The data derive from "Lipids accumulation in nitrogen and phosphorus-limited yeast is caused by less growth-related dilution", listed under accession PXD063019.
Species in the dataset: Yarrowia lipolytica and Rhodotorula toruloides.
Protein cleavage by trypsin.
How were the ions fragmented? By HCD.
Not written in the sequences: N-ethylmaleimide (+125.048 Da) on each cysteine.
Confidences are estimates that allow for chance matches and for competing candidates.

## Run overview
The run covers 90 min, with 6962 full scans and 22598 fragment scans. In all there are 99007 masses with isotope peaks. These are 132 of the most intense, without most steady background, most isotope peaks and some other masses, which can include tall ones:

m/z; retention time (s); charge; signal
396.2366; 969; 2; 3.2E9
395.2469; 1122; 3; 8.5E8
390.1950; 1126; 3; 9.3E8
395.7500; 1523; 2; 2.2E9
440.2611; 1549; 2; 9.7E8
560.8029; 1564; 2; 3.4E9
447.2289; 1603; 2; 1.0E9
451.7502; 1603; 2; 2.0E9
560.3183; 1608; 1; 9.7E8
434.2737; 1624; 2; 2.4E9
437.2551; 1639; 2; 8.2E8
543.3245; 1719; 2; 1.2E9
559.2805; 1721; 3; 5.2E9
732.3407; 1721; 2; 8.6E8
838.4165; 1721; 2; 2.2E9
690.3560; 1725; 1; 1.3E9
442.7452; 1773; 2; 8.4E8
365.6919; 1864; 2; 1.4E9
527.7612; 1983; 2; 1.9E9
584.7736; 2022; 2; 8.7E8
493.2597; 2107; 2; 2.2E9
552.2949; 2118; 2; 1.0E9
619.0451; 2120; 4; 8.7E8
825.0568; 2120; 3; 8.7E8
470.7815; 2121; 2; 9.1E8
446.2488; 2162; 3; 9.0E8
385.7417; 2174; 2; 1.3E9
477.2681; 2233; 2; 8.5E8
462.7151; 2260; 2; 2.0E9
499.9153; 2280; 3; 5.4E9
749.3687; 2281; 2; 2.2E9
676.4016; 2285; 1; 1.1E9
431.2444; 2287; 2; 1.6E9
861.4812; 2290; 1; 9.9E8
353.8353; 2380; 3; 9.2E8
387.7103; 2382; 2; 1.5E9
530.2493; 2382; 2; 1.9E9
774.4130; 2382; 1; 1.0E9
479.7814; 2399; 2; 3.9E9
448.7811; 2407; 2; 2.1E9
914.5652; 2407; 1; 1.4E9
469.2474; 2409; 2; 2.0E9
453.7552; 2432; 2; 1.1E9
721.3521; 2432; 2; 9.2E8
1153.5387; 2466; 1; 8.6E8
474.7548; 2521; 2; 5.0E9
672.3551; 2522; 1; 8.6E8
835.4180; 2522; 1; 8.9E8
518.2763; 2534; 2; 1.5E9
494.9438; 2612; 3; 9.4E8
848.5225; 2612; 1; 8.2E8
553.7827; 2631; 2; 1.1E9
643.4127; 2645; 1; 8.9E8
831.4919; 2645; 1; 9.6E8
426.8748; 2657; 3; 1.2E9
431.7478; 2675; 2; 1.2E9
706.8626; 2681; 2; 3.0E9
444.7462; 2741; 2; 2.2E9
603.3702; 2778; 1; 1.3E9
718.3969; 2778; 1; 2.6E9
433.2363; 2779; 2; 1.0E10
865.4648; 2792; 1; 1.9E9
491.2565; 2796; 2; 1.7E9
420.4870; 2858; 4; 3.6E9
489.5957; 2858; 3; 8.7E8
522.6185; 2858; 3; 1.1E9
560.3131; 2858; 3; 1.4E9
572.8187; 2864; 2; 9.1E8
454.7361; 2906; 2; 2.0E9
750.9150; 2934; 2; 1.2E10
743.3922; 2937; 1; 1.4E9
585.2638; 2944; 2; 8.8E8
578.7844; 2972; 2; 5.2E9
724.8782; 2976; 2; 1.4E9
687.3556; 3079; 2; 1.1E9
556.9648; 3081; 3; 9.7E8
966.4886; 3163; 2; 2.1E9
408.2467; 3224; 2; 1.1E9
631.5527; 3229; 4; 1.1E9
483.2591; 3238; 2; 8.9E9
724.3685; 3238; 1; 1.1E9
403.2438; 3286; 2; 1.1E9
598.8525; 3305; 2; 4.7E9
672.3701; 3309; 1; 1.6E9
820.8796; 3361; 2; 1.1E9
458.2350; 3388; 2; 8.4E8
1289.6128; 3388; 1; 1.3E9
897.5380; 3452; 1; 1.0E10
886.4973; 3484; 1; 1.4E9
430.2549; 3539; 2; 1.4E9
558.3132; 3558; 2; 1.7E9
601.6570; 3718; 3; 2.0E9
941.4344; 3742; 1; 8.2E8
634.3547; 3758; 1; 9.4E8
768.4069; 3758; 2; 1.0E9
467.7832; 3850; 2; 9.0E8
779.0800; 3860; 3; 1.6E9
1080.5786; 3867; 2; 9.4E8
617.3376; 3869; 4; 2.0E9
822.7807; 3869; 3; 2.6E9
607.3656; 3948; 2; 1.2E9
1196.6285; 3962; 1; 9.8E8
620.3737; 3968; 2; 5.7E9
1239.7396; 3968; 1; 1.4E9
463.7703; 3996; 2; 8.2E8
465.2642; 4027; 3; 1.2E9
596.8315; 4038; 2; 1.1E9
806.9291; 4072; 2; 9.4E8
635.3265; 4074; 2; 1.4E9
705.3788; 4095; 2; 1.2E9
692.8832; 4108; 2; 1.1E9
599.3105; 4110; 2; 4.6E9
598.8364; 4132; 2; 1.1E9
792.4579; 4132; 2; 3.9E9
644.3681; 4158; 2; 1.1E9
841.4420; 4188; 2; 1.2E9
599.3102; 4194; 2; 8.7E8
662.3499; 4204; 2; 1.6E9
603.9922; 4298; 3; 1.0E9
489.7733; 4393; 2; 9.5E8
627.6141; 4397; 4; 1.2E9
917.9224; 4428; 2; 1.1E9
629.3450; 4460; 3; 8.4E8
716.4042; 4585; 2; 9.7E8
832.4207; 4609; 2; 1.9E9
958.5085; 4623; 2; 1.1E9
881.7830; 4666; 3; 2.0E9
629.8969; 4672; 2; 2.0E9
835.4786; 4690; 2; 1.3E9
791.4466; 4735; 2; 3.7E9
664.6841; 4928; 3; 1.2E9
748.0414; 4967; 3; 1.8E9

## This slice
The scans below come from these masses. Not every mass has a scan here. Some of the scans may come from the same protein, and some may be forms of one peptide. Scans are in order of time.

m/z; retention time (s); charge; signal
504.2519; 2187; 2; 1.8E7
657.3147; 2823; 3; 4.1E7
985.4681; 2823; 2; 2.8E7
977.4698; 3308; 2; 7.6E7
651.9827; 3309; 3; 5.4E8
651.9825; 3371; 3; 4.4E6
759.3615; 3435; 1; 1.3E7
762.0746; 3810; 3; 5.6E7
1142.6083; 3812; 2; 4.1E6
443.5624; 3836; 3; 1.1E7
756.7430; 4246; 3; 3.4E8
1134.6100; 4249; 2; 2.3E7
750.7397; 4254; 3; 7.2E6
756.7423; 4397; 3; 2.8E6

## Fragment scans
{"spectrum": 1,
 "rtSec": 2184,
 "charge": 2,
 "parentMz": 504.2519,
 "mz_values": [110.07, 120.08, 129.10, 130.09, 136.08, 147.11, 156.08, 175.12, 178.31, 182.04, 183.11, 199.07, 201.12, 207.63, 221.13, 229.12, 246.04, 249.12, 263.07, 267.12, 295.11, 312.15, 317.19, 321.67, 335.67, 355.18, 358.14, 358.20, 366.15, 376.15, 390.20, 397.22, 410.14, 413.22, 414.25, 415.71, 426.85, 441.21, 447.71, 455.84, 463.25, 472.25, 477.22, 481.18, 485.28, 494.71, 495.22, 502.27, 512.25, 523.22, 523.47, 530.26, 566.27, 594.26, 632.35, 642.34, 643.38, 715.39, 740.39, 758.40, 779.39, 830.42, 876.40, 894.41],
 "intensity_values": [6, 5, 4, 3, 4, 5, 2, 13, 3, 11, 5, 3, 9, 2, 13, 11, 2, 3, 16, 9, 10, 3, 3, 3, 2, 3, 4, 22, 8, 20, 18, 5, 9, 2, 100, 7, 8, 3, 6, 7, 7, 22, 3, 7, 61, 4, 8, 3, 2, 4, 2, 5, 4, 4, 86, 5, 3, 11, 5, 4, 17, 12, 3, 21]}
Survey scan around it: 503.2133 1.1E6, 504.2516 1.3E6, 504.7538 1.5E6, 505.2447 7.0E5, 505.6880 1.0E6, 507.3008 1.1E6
Plausible peptides:
- LDM(ox)FAPAAR - 99%
Source protein: Acetolactate synthase (FGENESH: predicted gene_7.528, A0A0K3CI38)
Peak labels: F immonium at 120.08, y1 at 175.12, a2 at 201.12, y4(2+) at 207.63, b2 at 229.12, int. DM(ox) at 263.07, int. M(ox)F-28 at 267.12, int. M(ox)F at 295.11, b3-64 at 312.15, y3 at 317.19, b3-18 at 358.14, y7-64(2+) at 358.20, int. M(ox)FA at 366.15, b3 at 376.15, y7(2+) at 390.20, y4-17 at 397.22, int. DM(ox)F at 410.14, y4 at 414.25, y8-64(2+) at 415.71, y8(2+) at 447.71, precursor-64(2+) at 472.25, int. DM(ox)FA at 481.18, y5 at 485.28, a4 at 495.22, b4 at 523.22, b5-64 at 530.26, a5 at 566.27, b5 at 594.26, y6 at 632.35, y7-64 at 715.39, y7 at 779.39, y8-64 at 830.42, y8-18 at 876.40, y8 at 894.41

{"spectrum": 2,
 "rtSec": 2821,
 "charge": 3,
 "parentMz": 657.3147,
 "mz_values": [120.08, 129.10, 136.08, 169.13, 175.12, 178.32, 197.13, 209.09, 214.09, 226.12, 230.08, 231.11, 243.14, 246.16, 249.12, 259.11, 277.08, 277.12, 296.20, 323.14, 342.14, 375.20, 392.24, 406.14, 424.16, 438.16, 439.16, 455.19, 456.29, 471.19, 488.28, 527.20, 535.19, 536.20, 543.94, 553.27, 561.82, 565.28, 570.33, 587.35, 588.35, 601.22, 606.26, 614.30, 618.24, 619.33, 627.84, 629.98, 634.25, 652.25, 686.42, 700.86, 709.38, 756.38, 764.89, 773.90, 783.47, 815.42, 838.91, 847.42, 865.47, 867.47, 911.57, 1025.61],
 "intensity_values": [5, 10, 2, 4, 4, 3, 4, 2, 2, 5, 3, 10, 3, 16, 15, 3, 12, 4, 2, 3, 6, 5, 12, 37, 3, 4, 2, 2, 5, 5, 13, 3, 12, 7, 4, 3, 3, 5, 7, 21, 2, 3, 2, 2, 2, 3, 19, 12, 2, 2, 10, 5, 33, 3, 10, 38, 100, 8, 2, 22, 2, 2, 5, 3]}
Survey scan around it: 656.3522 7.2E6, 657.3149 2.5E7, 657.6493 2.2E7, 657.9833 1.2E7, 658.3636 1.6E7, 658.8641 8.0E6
Plausible peptides:
- EFM(ox)EYDNNKPVVLEAR - 99%
Source protein: Acetolactate synthase (FGENESH: predicted gene_7.528, A0A0K3CI38)
Peak labels: F immonium at 120.08, Y immonium at 136.08, int. PV-28 at 169.13, y1 at 175.12, int. PV at 197.13, int. DN at 230.08, int. NK at 243.14, y2 at 246.16, a2 at 249.12, b2-18 at 259.11, int. M(ox)E at 277.08, b2 at 277.12, int. PVV at 296.20, y3 at 375.20, y7(2+) at 392.24, b3-18 at 406.14, b3 at 424.16, y8(2+) at 456.29, y4 at 488.28, b4-18 at 535.19, y10-17(2+) at 561.82, y14(3+) at 565.28, y10(2+) at 570.33, y5 at 587.35, y15(3+) at 614.30, y11-17(2+) at 619.33, y11(2+) at 627.84, b10-17(2+) at 634.25, y6 at 686.42, y12-17(2+) at 700.86, y12(2+) at 709.38, y13-18(2+) at 764.89, y13(2+) at 773.90, y7 at 783.47, y14-64(2+) at 815.42, y14-17(2+) at 838.91, y14(2+) at 847.42, y8 at 911.57, y9 at 1025.61

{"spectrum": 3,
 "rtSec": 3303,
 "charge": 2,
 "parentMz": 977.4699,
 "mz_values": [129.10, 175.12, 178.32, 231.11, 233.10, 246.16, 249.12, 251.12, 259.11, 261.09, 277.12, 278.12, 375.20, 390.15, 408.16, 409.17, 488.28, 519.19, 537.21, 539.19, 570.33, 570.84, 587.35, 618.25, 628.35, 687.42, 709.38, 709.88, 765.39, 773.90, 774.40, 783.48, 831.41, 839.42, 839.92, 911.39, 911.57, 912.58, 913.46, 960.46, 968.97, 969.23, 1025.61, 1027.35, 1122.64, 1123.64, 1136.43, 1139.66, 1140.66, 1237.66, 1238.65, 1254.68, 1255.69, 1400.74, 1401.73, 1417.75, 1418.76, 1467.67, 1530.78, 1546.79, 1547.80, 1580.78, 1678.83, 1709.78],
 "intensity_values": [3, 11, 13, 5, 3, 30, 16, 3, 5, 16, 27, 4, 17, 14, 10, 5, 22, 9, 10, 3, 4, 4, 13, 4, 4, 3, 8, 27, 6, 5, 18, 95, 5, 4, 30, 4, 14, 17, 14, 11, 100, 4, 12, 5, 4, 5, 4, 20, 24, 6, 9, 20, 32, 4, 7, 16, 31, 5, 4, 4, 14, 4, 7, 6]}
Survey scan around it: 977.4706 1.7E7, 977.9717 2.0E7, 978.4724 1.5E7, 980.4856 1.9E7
Compared with scan 2, this peptide measures about 16.00 Da lighter. Recurring here: scan 2's y4, y5, y7, y8, y9, y10(2+), y12(2+) and y13(2+). Moved by the same mass, divided by the ion's charge: that scan's b3 to 408.16, y14(2+) to 839.42.
Plausible peptides:
- EFMEYDNNKPVVLEAR - 99%
Source protein: Acetolactate synthase (FGENESH: predicted gene_7.528, A0A0K3CI38)
Peak labels: y1 at 175.12, int. ME-28 at 233.10, y2 at 246.16, a2 at 249.12, b2-18 at 259.11, int. ME at 261.09, b2 at 277.12, y3 at 375.20, b3-18 at 390.15, b3 at 408.16, y4 at 488.28, b4-18 at 519.19, b4 at 537.21, y10(2+) at 570.33, y5 at 587.35, y12(2+) at 709.38, y13-17(2+) at 765.39, y13(2+) at 773.90, y7 at 783.48, y14(2+) at 839.42, y8 at 911.57, precursor-17(2+) at 968.97, y9 at 1025.61, y10-17 at 1122.64, y10-17 iso1 at 1123.64, y10 at 1139.66, y10 iso1 at 1140.66, y11-17 at 1237.66, y11 at 1254.68, y12 at 1417.75, y13 at 1546.79

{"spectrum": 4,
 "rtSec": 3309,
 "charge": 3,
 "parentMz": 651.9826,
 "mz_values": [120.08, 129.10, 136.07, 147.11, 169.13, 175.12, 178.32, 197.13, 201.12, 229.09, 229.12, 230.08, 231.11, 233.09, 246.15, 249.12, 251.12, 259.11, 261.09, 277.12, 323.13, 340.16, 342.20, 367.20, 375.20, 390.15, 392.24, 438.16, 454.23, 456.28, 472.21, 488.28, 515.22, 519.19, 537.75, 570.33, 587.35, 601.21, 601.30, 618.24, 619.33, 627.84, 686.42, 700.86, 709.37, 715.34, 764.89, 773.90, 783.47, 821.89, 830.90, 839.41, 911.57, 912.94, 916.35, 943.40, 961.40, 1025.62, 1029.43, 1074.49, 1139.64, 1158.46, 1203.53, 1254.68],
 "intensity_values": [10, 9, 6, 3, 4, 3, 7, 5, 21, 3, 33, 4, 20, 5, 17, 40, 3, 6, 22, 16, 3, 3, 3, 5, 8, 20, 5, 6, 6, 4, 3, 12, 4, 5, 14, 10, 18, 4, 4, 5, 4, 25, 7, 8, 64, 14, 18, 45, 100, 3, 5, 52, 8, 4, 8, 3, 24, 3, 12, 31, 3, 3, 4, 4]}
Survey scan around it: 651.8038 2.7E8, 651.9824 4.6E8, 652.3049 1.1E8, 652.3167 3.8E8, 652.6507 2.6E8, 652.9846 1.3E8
Same neutral mass as scan 3, in a different charge state and at about the same time. Recurring here: scan 3's y7, y8, y10, y10(2+), y11, y12(2+), y13(2+) and y14(2+).
Plausible peptides:
- EFMEYDNNKPVVLEAR - 99%
Source protein: Acetolactate synthase (FGENESH: predicted gene_7.528, A0A0K3CI38)
Peak labels: F immonium at 120.08, Y immonium at 136.07, int. PV-28 at 169.13, y1 at 175.12, int. PV at 197.13, int. NN at 229.09, int. DN at 230.08, int. ME-28 at 233.09, y2 at 246.15, a2 at 249.12, b2-18 at 259.11, int. ME at 261.09, b2 at 277.12, int. VLE at 342.20, y3 at 375.20, b3-18 at 390.15, y7(2+) at 392.24, y8(2+) at 456.28, y4 at 488.28, b4-18 at 519.19, y10(2+) at 570.33, y5 at 587.35, y11-17(2+) at 619.33, y11(2+) at 627.84, y6 at 686.42, y12-17(2+) at 700.86, y12(2+) at 709.37, y13-18(2+) at 764.89, y13(2+) at 773.90, y7 at 783.47, y14-17(2+) at 830.90, y14(2+) at 839.41, y8 at 911.57, y15(2+) at 912.94, y10 at 1139.64, y11 at 1254.68

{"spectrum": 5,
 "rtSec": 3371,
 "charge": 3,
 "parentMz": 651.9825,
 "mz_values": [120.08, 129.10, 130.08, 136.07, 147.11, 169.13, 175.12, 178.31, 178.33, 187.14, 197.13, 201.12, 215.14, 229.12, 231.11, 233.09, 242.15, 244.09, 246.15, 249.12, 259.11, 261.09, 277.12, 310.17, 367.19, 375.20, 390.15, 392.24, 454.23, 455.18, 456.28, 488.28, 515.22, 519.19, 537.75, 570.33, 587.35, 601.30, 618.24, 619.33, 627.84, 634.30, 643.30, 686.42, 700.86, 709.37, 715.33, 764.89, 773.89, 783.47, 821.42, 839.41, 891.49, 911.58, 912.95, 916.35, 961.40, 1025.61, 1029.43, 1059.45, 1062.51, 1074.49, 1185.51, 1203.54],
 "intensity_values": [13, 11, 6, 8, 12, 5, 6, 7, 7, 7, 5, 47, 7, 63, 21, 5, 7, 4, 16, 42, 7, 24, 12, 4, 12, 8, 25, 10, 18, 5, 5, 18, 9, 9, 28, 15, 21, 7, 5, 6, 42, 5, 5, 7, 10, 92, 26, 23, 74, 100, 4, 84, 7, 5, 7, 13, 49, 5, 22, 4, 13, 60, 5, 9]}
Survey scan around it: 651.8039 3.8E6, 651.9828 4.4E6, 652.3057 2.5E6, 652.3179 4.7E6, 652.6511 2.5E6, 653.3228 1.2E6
Same precursor as scan 4. The peaks in common include that scan's y7(2+), y8(2+), y10(2+), y11(2+), y12(2+), y13(2+), y14(2+) and y15(2+).
Plausible peptides:
- EFMEYDNNKPVVLEAR - 99%
Source protein: Acetolactate synthase (FGENESH: predicted gene_7.528, A0A0K3CI38)
Peak labels: F immonium at 120.08, Y immonium at 136.07, int. PV-28 at 169.13, y1 at 175.12, int. PV at 197.13, int. ME-28 at 233.09, y2 at 246.15, a2 at 249.12, b2-18 at 259.11, int. ME at 261.09, b2 at 277.12, y3 at 375.20, b3-18 at 390.15, y7(2+) at 392.24, y8(2+) at 456.28, y4 at 488.28, b4-18 at 519.19, y10(2+) at 570.33, y5 at 587.35, y11-17(2+) at 619.33, y11(2+) at 627.84, y6 at 686.42, y12-17(2+) at 700.86, y12(2+) at 709.37, y13-18(2+) at 764.89, y13(2+) at 773.89, y7 at 783.47, y14(2+) at 839.41, y15(2+) at 912.95, y9 at 1025.61

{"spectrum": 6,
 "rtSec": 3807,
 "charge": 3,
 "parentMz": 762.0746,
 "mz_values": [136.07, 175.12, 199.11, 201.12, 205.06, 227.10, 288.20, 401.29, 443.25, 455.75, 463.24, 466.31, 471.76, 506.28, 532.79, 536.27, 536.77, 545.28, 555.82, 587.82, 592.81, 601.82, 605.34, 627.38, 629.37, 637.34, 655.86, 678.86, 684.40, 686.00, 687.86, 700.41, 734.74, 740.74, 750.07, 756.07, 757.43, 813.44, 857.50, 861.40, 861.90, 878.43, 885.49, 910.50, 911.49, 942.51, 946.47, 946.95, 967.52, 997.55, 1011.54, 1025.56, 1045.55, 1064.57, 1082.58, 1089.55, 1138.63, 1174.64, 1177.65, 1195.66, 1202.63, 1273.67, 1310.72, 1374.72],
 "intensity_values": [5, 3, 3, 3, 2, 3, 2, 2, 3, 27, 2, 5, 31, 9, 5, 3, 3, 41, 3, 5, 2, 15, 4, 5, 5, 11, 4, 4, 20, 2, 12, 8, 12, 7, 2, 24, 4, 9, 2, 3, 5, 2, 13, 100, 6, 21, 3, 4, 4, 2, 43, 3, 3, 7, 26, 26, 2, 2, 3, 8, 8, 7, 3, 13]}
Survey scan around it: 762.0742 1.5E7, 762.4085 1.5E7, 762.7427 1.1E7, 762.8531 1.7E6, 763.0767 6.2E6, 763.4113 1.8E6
Plausible peptides:
- RPVIYAGQGM(ox)LATPEGPELLR - 99%
Source protein: Acetolactate synthase (FGENESH: predicted gene_7.528, A0A0K3CI38)
Peak labels: Y immonium at 136.07, y1 at 175.12, int. TP at 199.11, int. GM(ox) at 205.06, int. PE at 227.10, y2 at 288.20, y3 at 401.29, b8(2+) at 443.25, y8(2+) at 455.75, b4 at 466.31, b9(2+) at 471.76, y9(2+) at 506.28, y10-18(2+) at 532.79, b10-18(2+) at 536.27, b10-17(2+) at 536.77, b10(2+) at 545.28, b11-18(2+) at 592.81, b11(2+) at 601.82, y5 at 627.38, b5 at 629.37, b12(2+) at 637.34, b13-18(2+) at 678.86, y6 at 684.40, b13(2+) at 687.86, b6 at 700.41, precursor-64(3+) at 740.74, precursor-18(3+) at 756.07, b7 at 757.43, y7 at 813.44, a8 at 857.50, b8 at 885.49, y8 at 910.50, b9 at 942.51, y9 at 1011.54, b10-64 at 1025.56, y10 at 1082.58, b10 at 1089.55, b11-64 at 1138.63, a11 at 1174.64, y11-18 at 1177.65, y11 at 1195.66, b11 at 1202.63, b12 at 1273.67, b13-64 at 1310.72, b13 at 1374.72

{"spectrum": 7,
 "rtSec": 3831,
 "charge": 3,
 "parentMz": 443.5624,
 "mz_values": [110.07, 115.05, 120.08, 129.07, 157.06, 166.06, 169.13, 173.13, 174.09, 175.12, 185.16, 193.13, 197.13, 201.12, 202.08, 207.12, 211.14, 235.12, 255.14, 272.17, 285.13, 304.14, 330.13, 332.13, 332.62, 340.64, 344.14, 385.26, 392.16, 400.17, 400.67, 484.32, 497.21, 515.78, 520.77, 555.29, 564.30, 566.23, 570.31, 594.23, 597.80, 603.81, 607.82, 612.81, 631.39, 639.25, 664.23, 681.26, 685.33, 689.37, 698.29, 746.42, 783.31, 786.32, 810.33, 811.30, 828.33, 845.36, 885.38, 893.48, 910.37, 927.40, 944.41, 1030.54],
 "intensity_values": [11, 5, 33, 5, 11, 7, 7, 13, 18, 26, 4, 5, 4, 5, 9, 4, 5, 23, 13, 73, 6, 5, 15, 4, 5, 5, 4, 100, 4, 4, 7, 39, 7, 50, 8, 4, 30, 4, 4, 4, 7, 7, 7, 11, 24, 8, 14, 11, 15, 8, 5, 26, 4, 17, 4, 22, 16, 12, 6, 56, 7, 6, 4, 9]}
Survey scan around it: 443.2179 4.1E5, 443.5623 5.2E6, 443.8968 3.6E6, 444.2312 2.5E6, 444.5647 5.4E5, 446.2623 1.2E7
Plausible peptides:
- NSPHFDFVLPR - 99%
Source protein: Acetolactate synthase (FGENESH: predicted gene_7.528, A0A0K3CI38)
Peak labels: H immonium at 110.07, F immonium at 120.08, a2 at 174.09, y1 at 175.12, y3(2+) at 193.13, b2 at 202.08, int. PH-28 at 207.12, int. LP at 211.14, int. PH at 235.12, y2-17 at 255.14, y2 at 272.17, int. HF at 285.13, b6-18(2+) at 340.64, y3 at 385.26, y4 at 484.32, int. PHFD at 497.21, y8(2+) at 515.78, y9-18(2+) at 555.29, y9(2+) at 564.30, b5-17 at 566.23, y10(2+) at 607.82, y5 at 631.39, b6-17 at 681.26, b6 at 698.29, y6 at 746.42, b7-17 at 828.33, b7 at 845.36, y7 at 893.48, b8-17 at 927.40, y8 at 1030.54

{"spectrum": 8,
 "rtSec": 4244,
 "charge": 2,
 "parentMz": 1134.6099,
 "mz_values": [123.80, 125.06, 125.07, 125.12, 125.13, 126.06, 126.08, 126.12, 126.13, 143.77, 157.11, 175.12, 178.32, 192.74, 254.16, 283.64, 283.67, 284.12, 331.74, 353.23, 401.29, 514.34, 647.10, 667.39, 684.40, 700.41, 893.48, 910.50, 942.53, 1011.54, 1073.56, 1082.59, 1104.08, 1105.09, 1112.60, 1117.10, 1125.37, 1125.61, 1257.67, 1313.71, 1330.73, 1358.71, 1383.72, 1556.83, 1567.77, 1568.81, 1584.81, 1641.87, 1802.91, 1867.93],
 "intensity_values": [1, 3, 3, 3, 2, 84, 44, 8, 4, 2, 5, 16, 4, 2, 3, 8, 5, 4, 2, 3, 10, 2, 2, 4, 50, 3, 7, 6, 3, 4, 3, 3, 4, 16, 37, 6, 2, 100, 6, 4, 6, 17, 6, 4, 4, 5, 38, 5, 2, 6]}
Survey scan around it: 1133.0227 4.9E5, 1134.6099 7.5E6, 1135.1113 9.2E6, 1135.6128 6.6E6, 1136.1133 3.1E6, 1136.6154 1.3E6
Compared with scan 6, this peptide measures about 16.00 Da lighter. The peaks in common include scan 6's b6, y1, y3, y6, y8, y9 and y10. Shifted by that mass: scan 6's b10 to 1073.56, b12 to 1257.67, b13 to 1358.71.
Plausible peptides:
- RPVIYAGQGMLATPEGPELLR - 98%
Source protein: Acetolactate synthase (FGENESH: predicted gene_7.528, A0A0K3CI38)
Peak labels: y1-18 at 157.11, y1 at 175.12, b2 at 254.16, int. PEG at 284.12, b3 at 353.23, y3 at 401.29, y6 at 684.40, b6 at 700.41, y8-17 at 893.48, y8 at 910.50, y9 at 1011.54, b10 at 1073.56, y10 at 1082.59, precursor-18(2+) at 1125.61, b12 at 1257.67, a13 at 1330.73, b13 at 1358.71, y13 at 1383.72, a15 at 1556.83, b15-17 at 1567.77, y15 at 1568.81, b15 at 1584.81, y17 at 1802.91, b18 at 1867.93

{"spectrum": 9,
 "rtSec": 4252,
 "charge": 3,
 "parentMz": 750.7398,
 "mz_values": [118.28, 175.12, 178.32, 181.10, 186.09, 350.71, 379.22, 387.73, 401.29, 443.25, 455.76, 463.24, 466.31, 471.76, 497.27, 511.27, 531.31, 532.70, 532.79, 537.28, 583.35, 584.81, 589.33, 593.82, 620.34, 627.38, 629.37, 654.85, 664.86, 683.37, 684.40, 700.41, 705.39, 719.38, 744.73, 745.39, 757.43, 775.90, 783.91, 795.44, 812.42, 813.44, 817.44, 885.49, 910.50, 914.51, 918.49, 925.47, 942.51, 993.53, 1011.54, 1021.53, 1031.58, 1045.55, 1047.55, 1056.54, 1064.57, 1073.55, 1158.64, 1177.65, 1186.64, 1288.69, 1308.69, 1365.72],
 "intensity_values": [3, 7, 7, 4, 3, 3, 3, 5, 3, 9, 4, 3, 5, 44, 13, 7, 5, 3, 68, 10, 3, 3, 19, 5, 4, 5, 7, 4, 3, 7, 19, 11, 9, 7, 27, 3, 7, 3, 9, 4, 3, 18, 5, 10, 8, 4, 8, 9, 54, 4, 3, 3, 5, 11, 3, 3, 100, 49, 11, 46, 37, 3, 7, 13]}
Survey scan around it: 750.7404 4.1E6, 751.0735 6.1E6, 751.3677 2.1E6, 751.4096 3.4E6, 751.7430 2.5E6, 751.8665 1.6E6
Against scan 8, this peptide measures about 18.01 Da lighter. Shared peaks include scan 8's b6, b10, y1, y3, y6 and y8. Moved by the same mass: that scan's y9 to 993.53, y10 to 1064.57, y13 to 1365.72.
Plausible peptides:
- RPVIYAGQGMLAT(-h2o)PEGPELLR - 85%
Source protein: Acetolactate synthase (FGENESH: predicted gene_7.528, A0A0K3CI38)
Peak labels: y1 at 175.12, int. T(-h2o)P at 181.10, int. GQ at 186.09, b6(2+) at 350.71, b7(2+) at 379.22, y3 at 401.29, b8(2+) at 443.25, y8(2+) at 455.76, b9-17(2+) at 463.24, b4 at 466.31, b9(2+) at 471.76, y9(2+) at 497.27, y10(2+) at 532.79, b10(2+) at 537.28, b11-18(2+) at 584.81, y11(2+) at 589.33, b11(2+) at 593.82, b12-18(2+) at 620.34, y5 at 627.38, b5 at 629.37, y12(2+) at 654.85, y13(2+) at 683.37, y6 at 684.40, b6 at 700.41, b14(2+) at 719.38, precursor-18(3+) at 744.73, b7 at 757.43, y15(2+) at 775.90, b15(2+) at 783.91, y7-18 at 795.44, b16(2+) at 812.42, y7 at 813.44, b8 at 885.49, y8 at 910.50, a9 at 914.51, b18(2+) at 925.47, b9 at 942.51, y9 at 993.53, a10 at 1045.55, y20(2+) at 1047.55, b10-17 at 1056.54, y10 at 1064.57, b10 at 1073.55, a11 at 1158.64, y11 at 1177.65, b11 at 1186.64, y12 at 1308.69, y13 at 1365.72

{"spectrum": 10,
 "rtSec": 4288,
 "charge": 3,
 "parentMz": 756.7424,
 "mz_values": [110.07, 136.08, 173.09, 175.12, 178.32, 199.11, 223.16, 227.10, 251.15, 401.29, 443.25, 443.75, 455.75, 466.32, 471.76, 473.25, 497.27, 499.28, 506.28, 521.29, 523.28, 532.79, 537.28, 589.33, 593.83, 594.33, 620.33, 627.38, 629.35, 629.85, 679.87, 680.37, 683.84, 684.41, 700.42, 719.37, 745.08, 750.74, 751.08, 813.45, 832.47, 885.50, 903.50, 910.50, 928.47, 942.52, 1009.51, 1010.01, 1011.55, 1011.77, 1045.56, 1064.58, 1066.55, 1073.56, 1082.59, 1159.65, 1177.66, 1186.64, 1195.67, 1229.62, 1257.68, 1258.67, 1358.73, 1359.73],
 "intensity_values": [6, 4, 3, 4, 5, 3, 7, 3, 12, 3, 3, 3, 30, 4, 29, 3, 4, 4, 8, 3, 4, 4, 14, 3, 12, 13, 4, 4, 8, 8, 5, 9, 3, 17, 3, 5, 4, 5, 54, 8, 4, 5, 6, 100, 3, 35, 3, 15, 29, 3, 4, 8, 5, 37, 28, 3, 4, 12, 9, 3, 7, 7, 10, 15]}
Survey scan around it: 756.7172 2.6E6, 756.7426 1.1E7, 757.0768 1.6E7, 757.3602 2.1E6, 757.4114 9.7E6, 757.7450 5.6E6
The same neutral mass as scan 8, in a different charge state. Recurring here: scan 8's b12, b13, y1, y3, y6, y8, y9 and y10.
Plausible peptides:
- RPVIYAGQGMLATPEGPELLR - 99%
Source protein: Acetolactate synthase (FGENESH: predicted gene_7.528, A0A0K3CI38)
Peak labels: Y immonium at 136.08, int. AT at 173.09, y1 at 175.12, int. TP at 199.11, int. PE at 227.10, y3 at 401.29, b8(2+) at 443.25, b8(2+) iso1 at 443.75, y8(2+) at 455.75, b4 at 466.32, b9(2+) at 471.76, y9-18(2+) at 497.27, y9(2+) at 506.28, y10-18(2+) at 532.79, b10(2+) at 537.28, b11(2+) at 593.83, b11(2+) iso1 at 594.33, y5 at 627.38, b13(2+) at 679.87, y6 at 684.41, b6 at 700.42, precursor-18(3+) at 750.74, precursor-17(3+) at 751.08, y7 at 813.45, b8 at 885.50, y8 at 910.50, b9 at 942.52, y9 at 1011.55, a10 at 1045.56, y10-18 at 1064.58, b10 at 1073.56, y10 at 1082.59, y11-18 at 1177.66, b11 at 1186.64, y11 at 1195.67, b12 at 1257.68, b12 iso1 at 1258.67, b13 at 1358.73, b13 iso1 at 1359.73

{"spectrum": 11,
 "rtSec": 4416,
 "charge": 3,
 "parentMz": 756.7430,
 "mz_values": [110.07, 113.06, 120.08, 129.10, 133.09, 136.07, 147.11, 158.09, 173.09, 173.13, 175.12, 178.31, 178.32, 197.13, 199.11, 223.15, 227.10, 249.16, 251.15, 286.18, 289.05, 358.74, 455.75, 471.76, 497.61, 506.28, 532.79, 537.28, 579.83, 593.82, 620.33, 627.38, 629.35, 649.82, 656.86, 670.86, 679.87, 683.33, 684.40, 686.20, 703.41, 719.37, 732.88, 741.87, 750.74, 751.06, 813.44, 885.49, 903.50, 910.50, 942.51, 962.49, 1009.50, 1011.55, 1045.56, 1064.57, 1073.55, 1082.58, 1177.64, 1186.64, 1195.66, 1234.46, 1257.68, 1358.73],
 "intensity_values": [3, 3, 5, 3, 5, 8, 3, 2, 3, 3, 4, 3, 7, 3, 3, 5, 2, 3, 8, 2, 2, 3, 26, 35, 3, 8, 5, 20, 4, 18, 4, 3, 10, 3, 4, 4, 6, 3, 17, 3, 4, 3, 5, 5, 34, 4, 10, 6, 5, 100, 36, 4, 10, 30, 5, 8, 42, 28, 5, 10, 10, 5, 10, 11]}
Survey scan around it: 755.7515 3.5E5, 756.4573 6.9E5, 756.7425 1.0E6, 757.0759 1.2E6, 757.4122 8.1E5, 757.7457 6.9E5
Same precursor as scan 10, but 2 min later. Shared peaks include scan 10's y6, y7, y8, y8(2+), y9, y9(2+), y10 and y11.
Plausible peptides:
- RPVIYAGQGMLATPEGPELLR - 99%
Source protein: Acetolactate synthase (FGENESH: predicted gene_7.528, A0A0K3CI38)
Peak labels: Y immonium at 136.07, y1-17 at 158.09, int. AT at 173.09, y1 at 175.12, int. PV at 197.13, int. TP at 199.11, int. PE at 227.10, int. LAT at 286.18, y8(2+) at 455.75, b9(2+) at 471.76, y9(2+) at 506.28, y10-18(2+) at 532.79, b10(2+) at 537.28, b11(2+) at 593.82, y5 at 627.38, b12(2+) at 629.35, b13-18(2+) at 670.86, b13(2+) at 679.87, y6 at 684.40, precursor-18(3+) at 750.74, precursor-17(3+) at 751.06, y7 at 813.44, b8 at 885.49, y8 at 910.50, b9 at 942.51, y9 at 1011.55, a10 at 1045.56, y10-18 at 1064.57, b10 at 1073.55, y10 at 1082.58, b11 at 1186.64, y11 at 1195.66, b12 at 1257.68, b13 at 1358.73

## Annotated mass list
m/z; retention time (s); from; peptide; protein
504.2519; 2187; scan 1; LDM(ox)FAPAAR; Acetolactate synthase (A0A0K3CI38)
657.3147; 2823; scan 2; EFM(ox)EYDNNKPVVLEAR; Acetolactate synthase (A0A0K3CI38)
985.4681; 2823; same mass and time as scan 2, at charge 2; EFM(ox)EYDNNKPVVLEAR; Acetolactate synthase (A0A0K3CI38)
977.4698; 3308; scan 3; EFMEYDNNKPVVLEAR; Acetolactate synthase (A0A0K3CI38)
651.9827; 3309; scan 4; EFMEYDNNKPVVLEAR; Acetolactate synthase (A0A0K3CI38)
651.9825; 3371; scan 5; EFMEYDNNKPVVLEAR; Acetolactate synthase (A0A0K3CI38)
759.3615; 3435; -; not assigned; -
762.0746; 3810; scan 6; RPVIYAGQGM(ox)LATPEGPELLR; Acetolactate synthase (A0A0K3CI38)
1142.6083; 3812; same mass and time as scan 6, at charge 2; RPVIYAGQGM(ox)LATPEGPELLR; Acetolactate synthase (A0A0K3CI38)
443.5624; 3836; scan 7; NSPHFDFVLPR; Acetolactate synthase (A0A0K3CI38)
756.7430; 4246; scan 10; RPVIYAGQGMLATPEGPELLR; Acetolactate synthase (A0A0K3CI38)
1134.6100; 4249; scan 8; RPVIYAGQGMLATPEGPELLR; Acetolactate synthase (A0A0K3CI38)
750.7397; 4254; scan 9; RPVIYAGQGMLAT(-h2o)PEGPELLR; Acetolactate synthase (A0A0K3CI38)
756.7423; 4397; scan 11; RPVIYAGQGMLATPEGPELLR; Acetolactate synthase (A0A0K3CI38)

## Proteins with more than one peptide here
- Scans 1, 2, 3, 4, 5, 6, 7, 8, 9, 10 and 11: 4 peptides of Acetolactate synthase (FGENESH: predicted gene_7.528, A0A0K3CI38). These scans cover residues 131-141, 317-337, 402-410 and 652-667 of its 702 residues.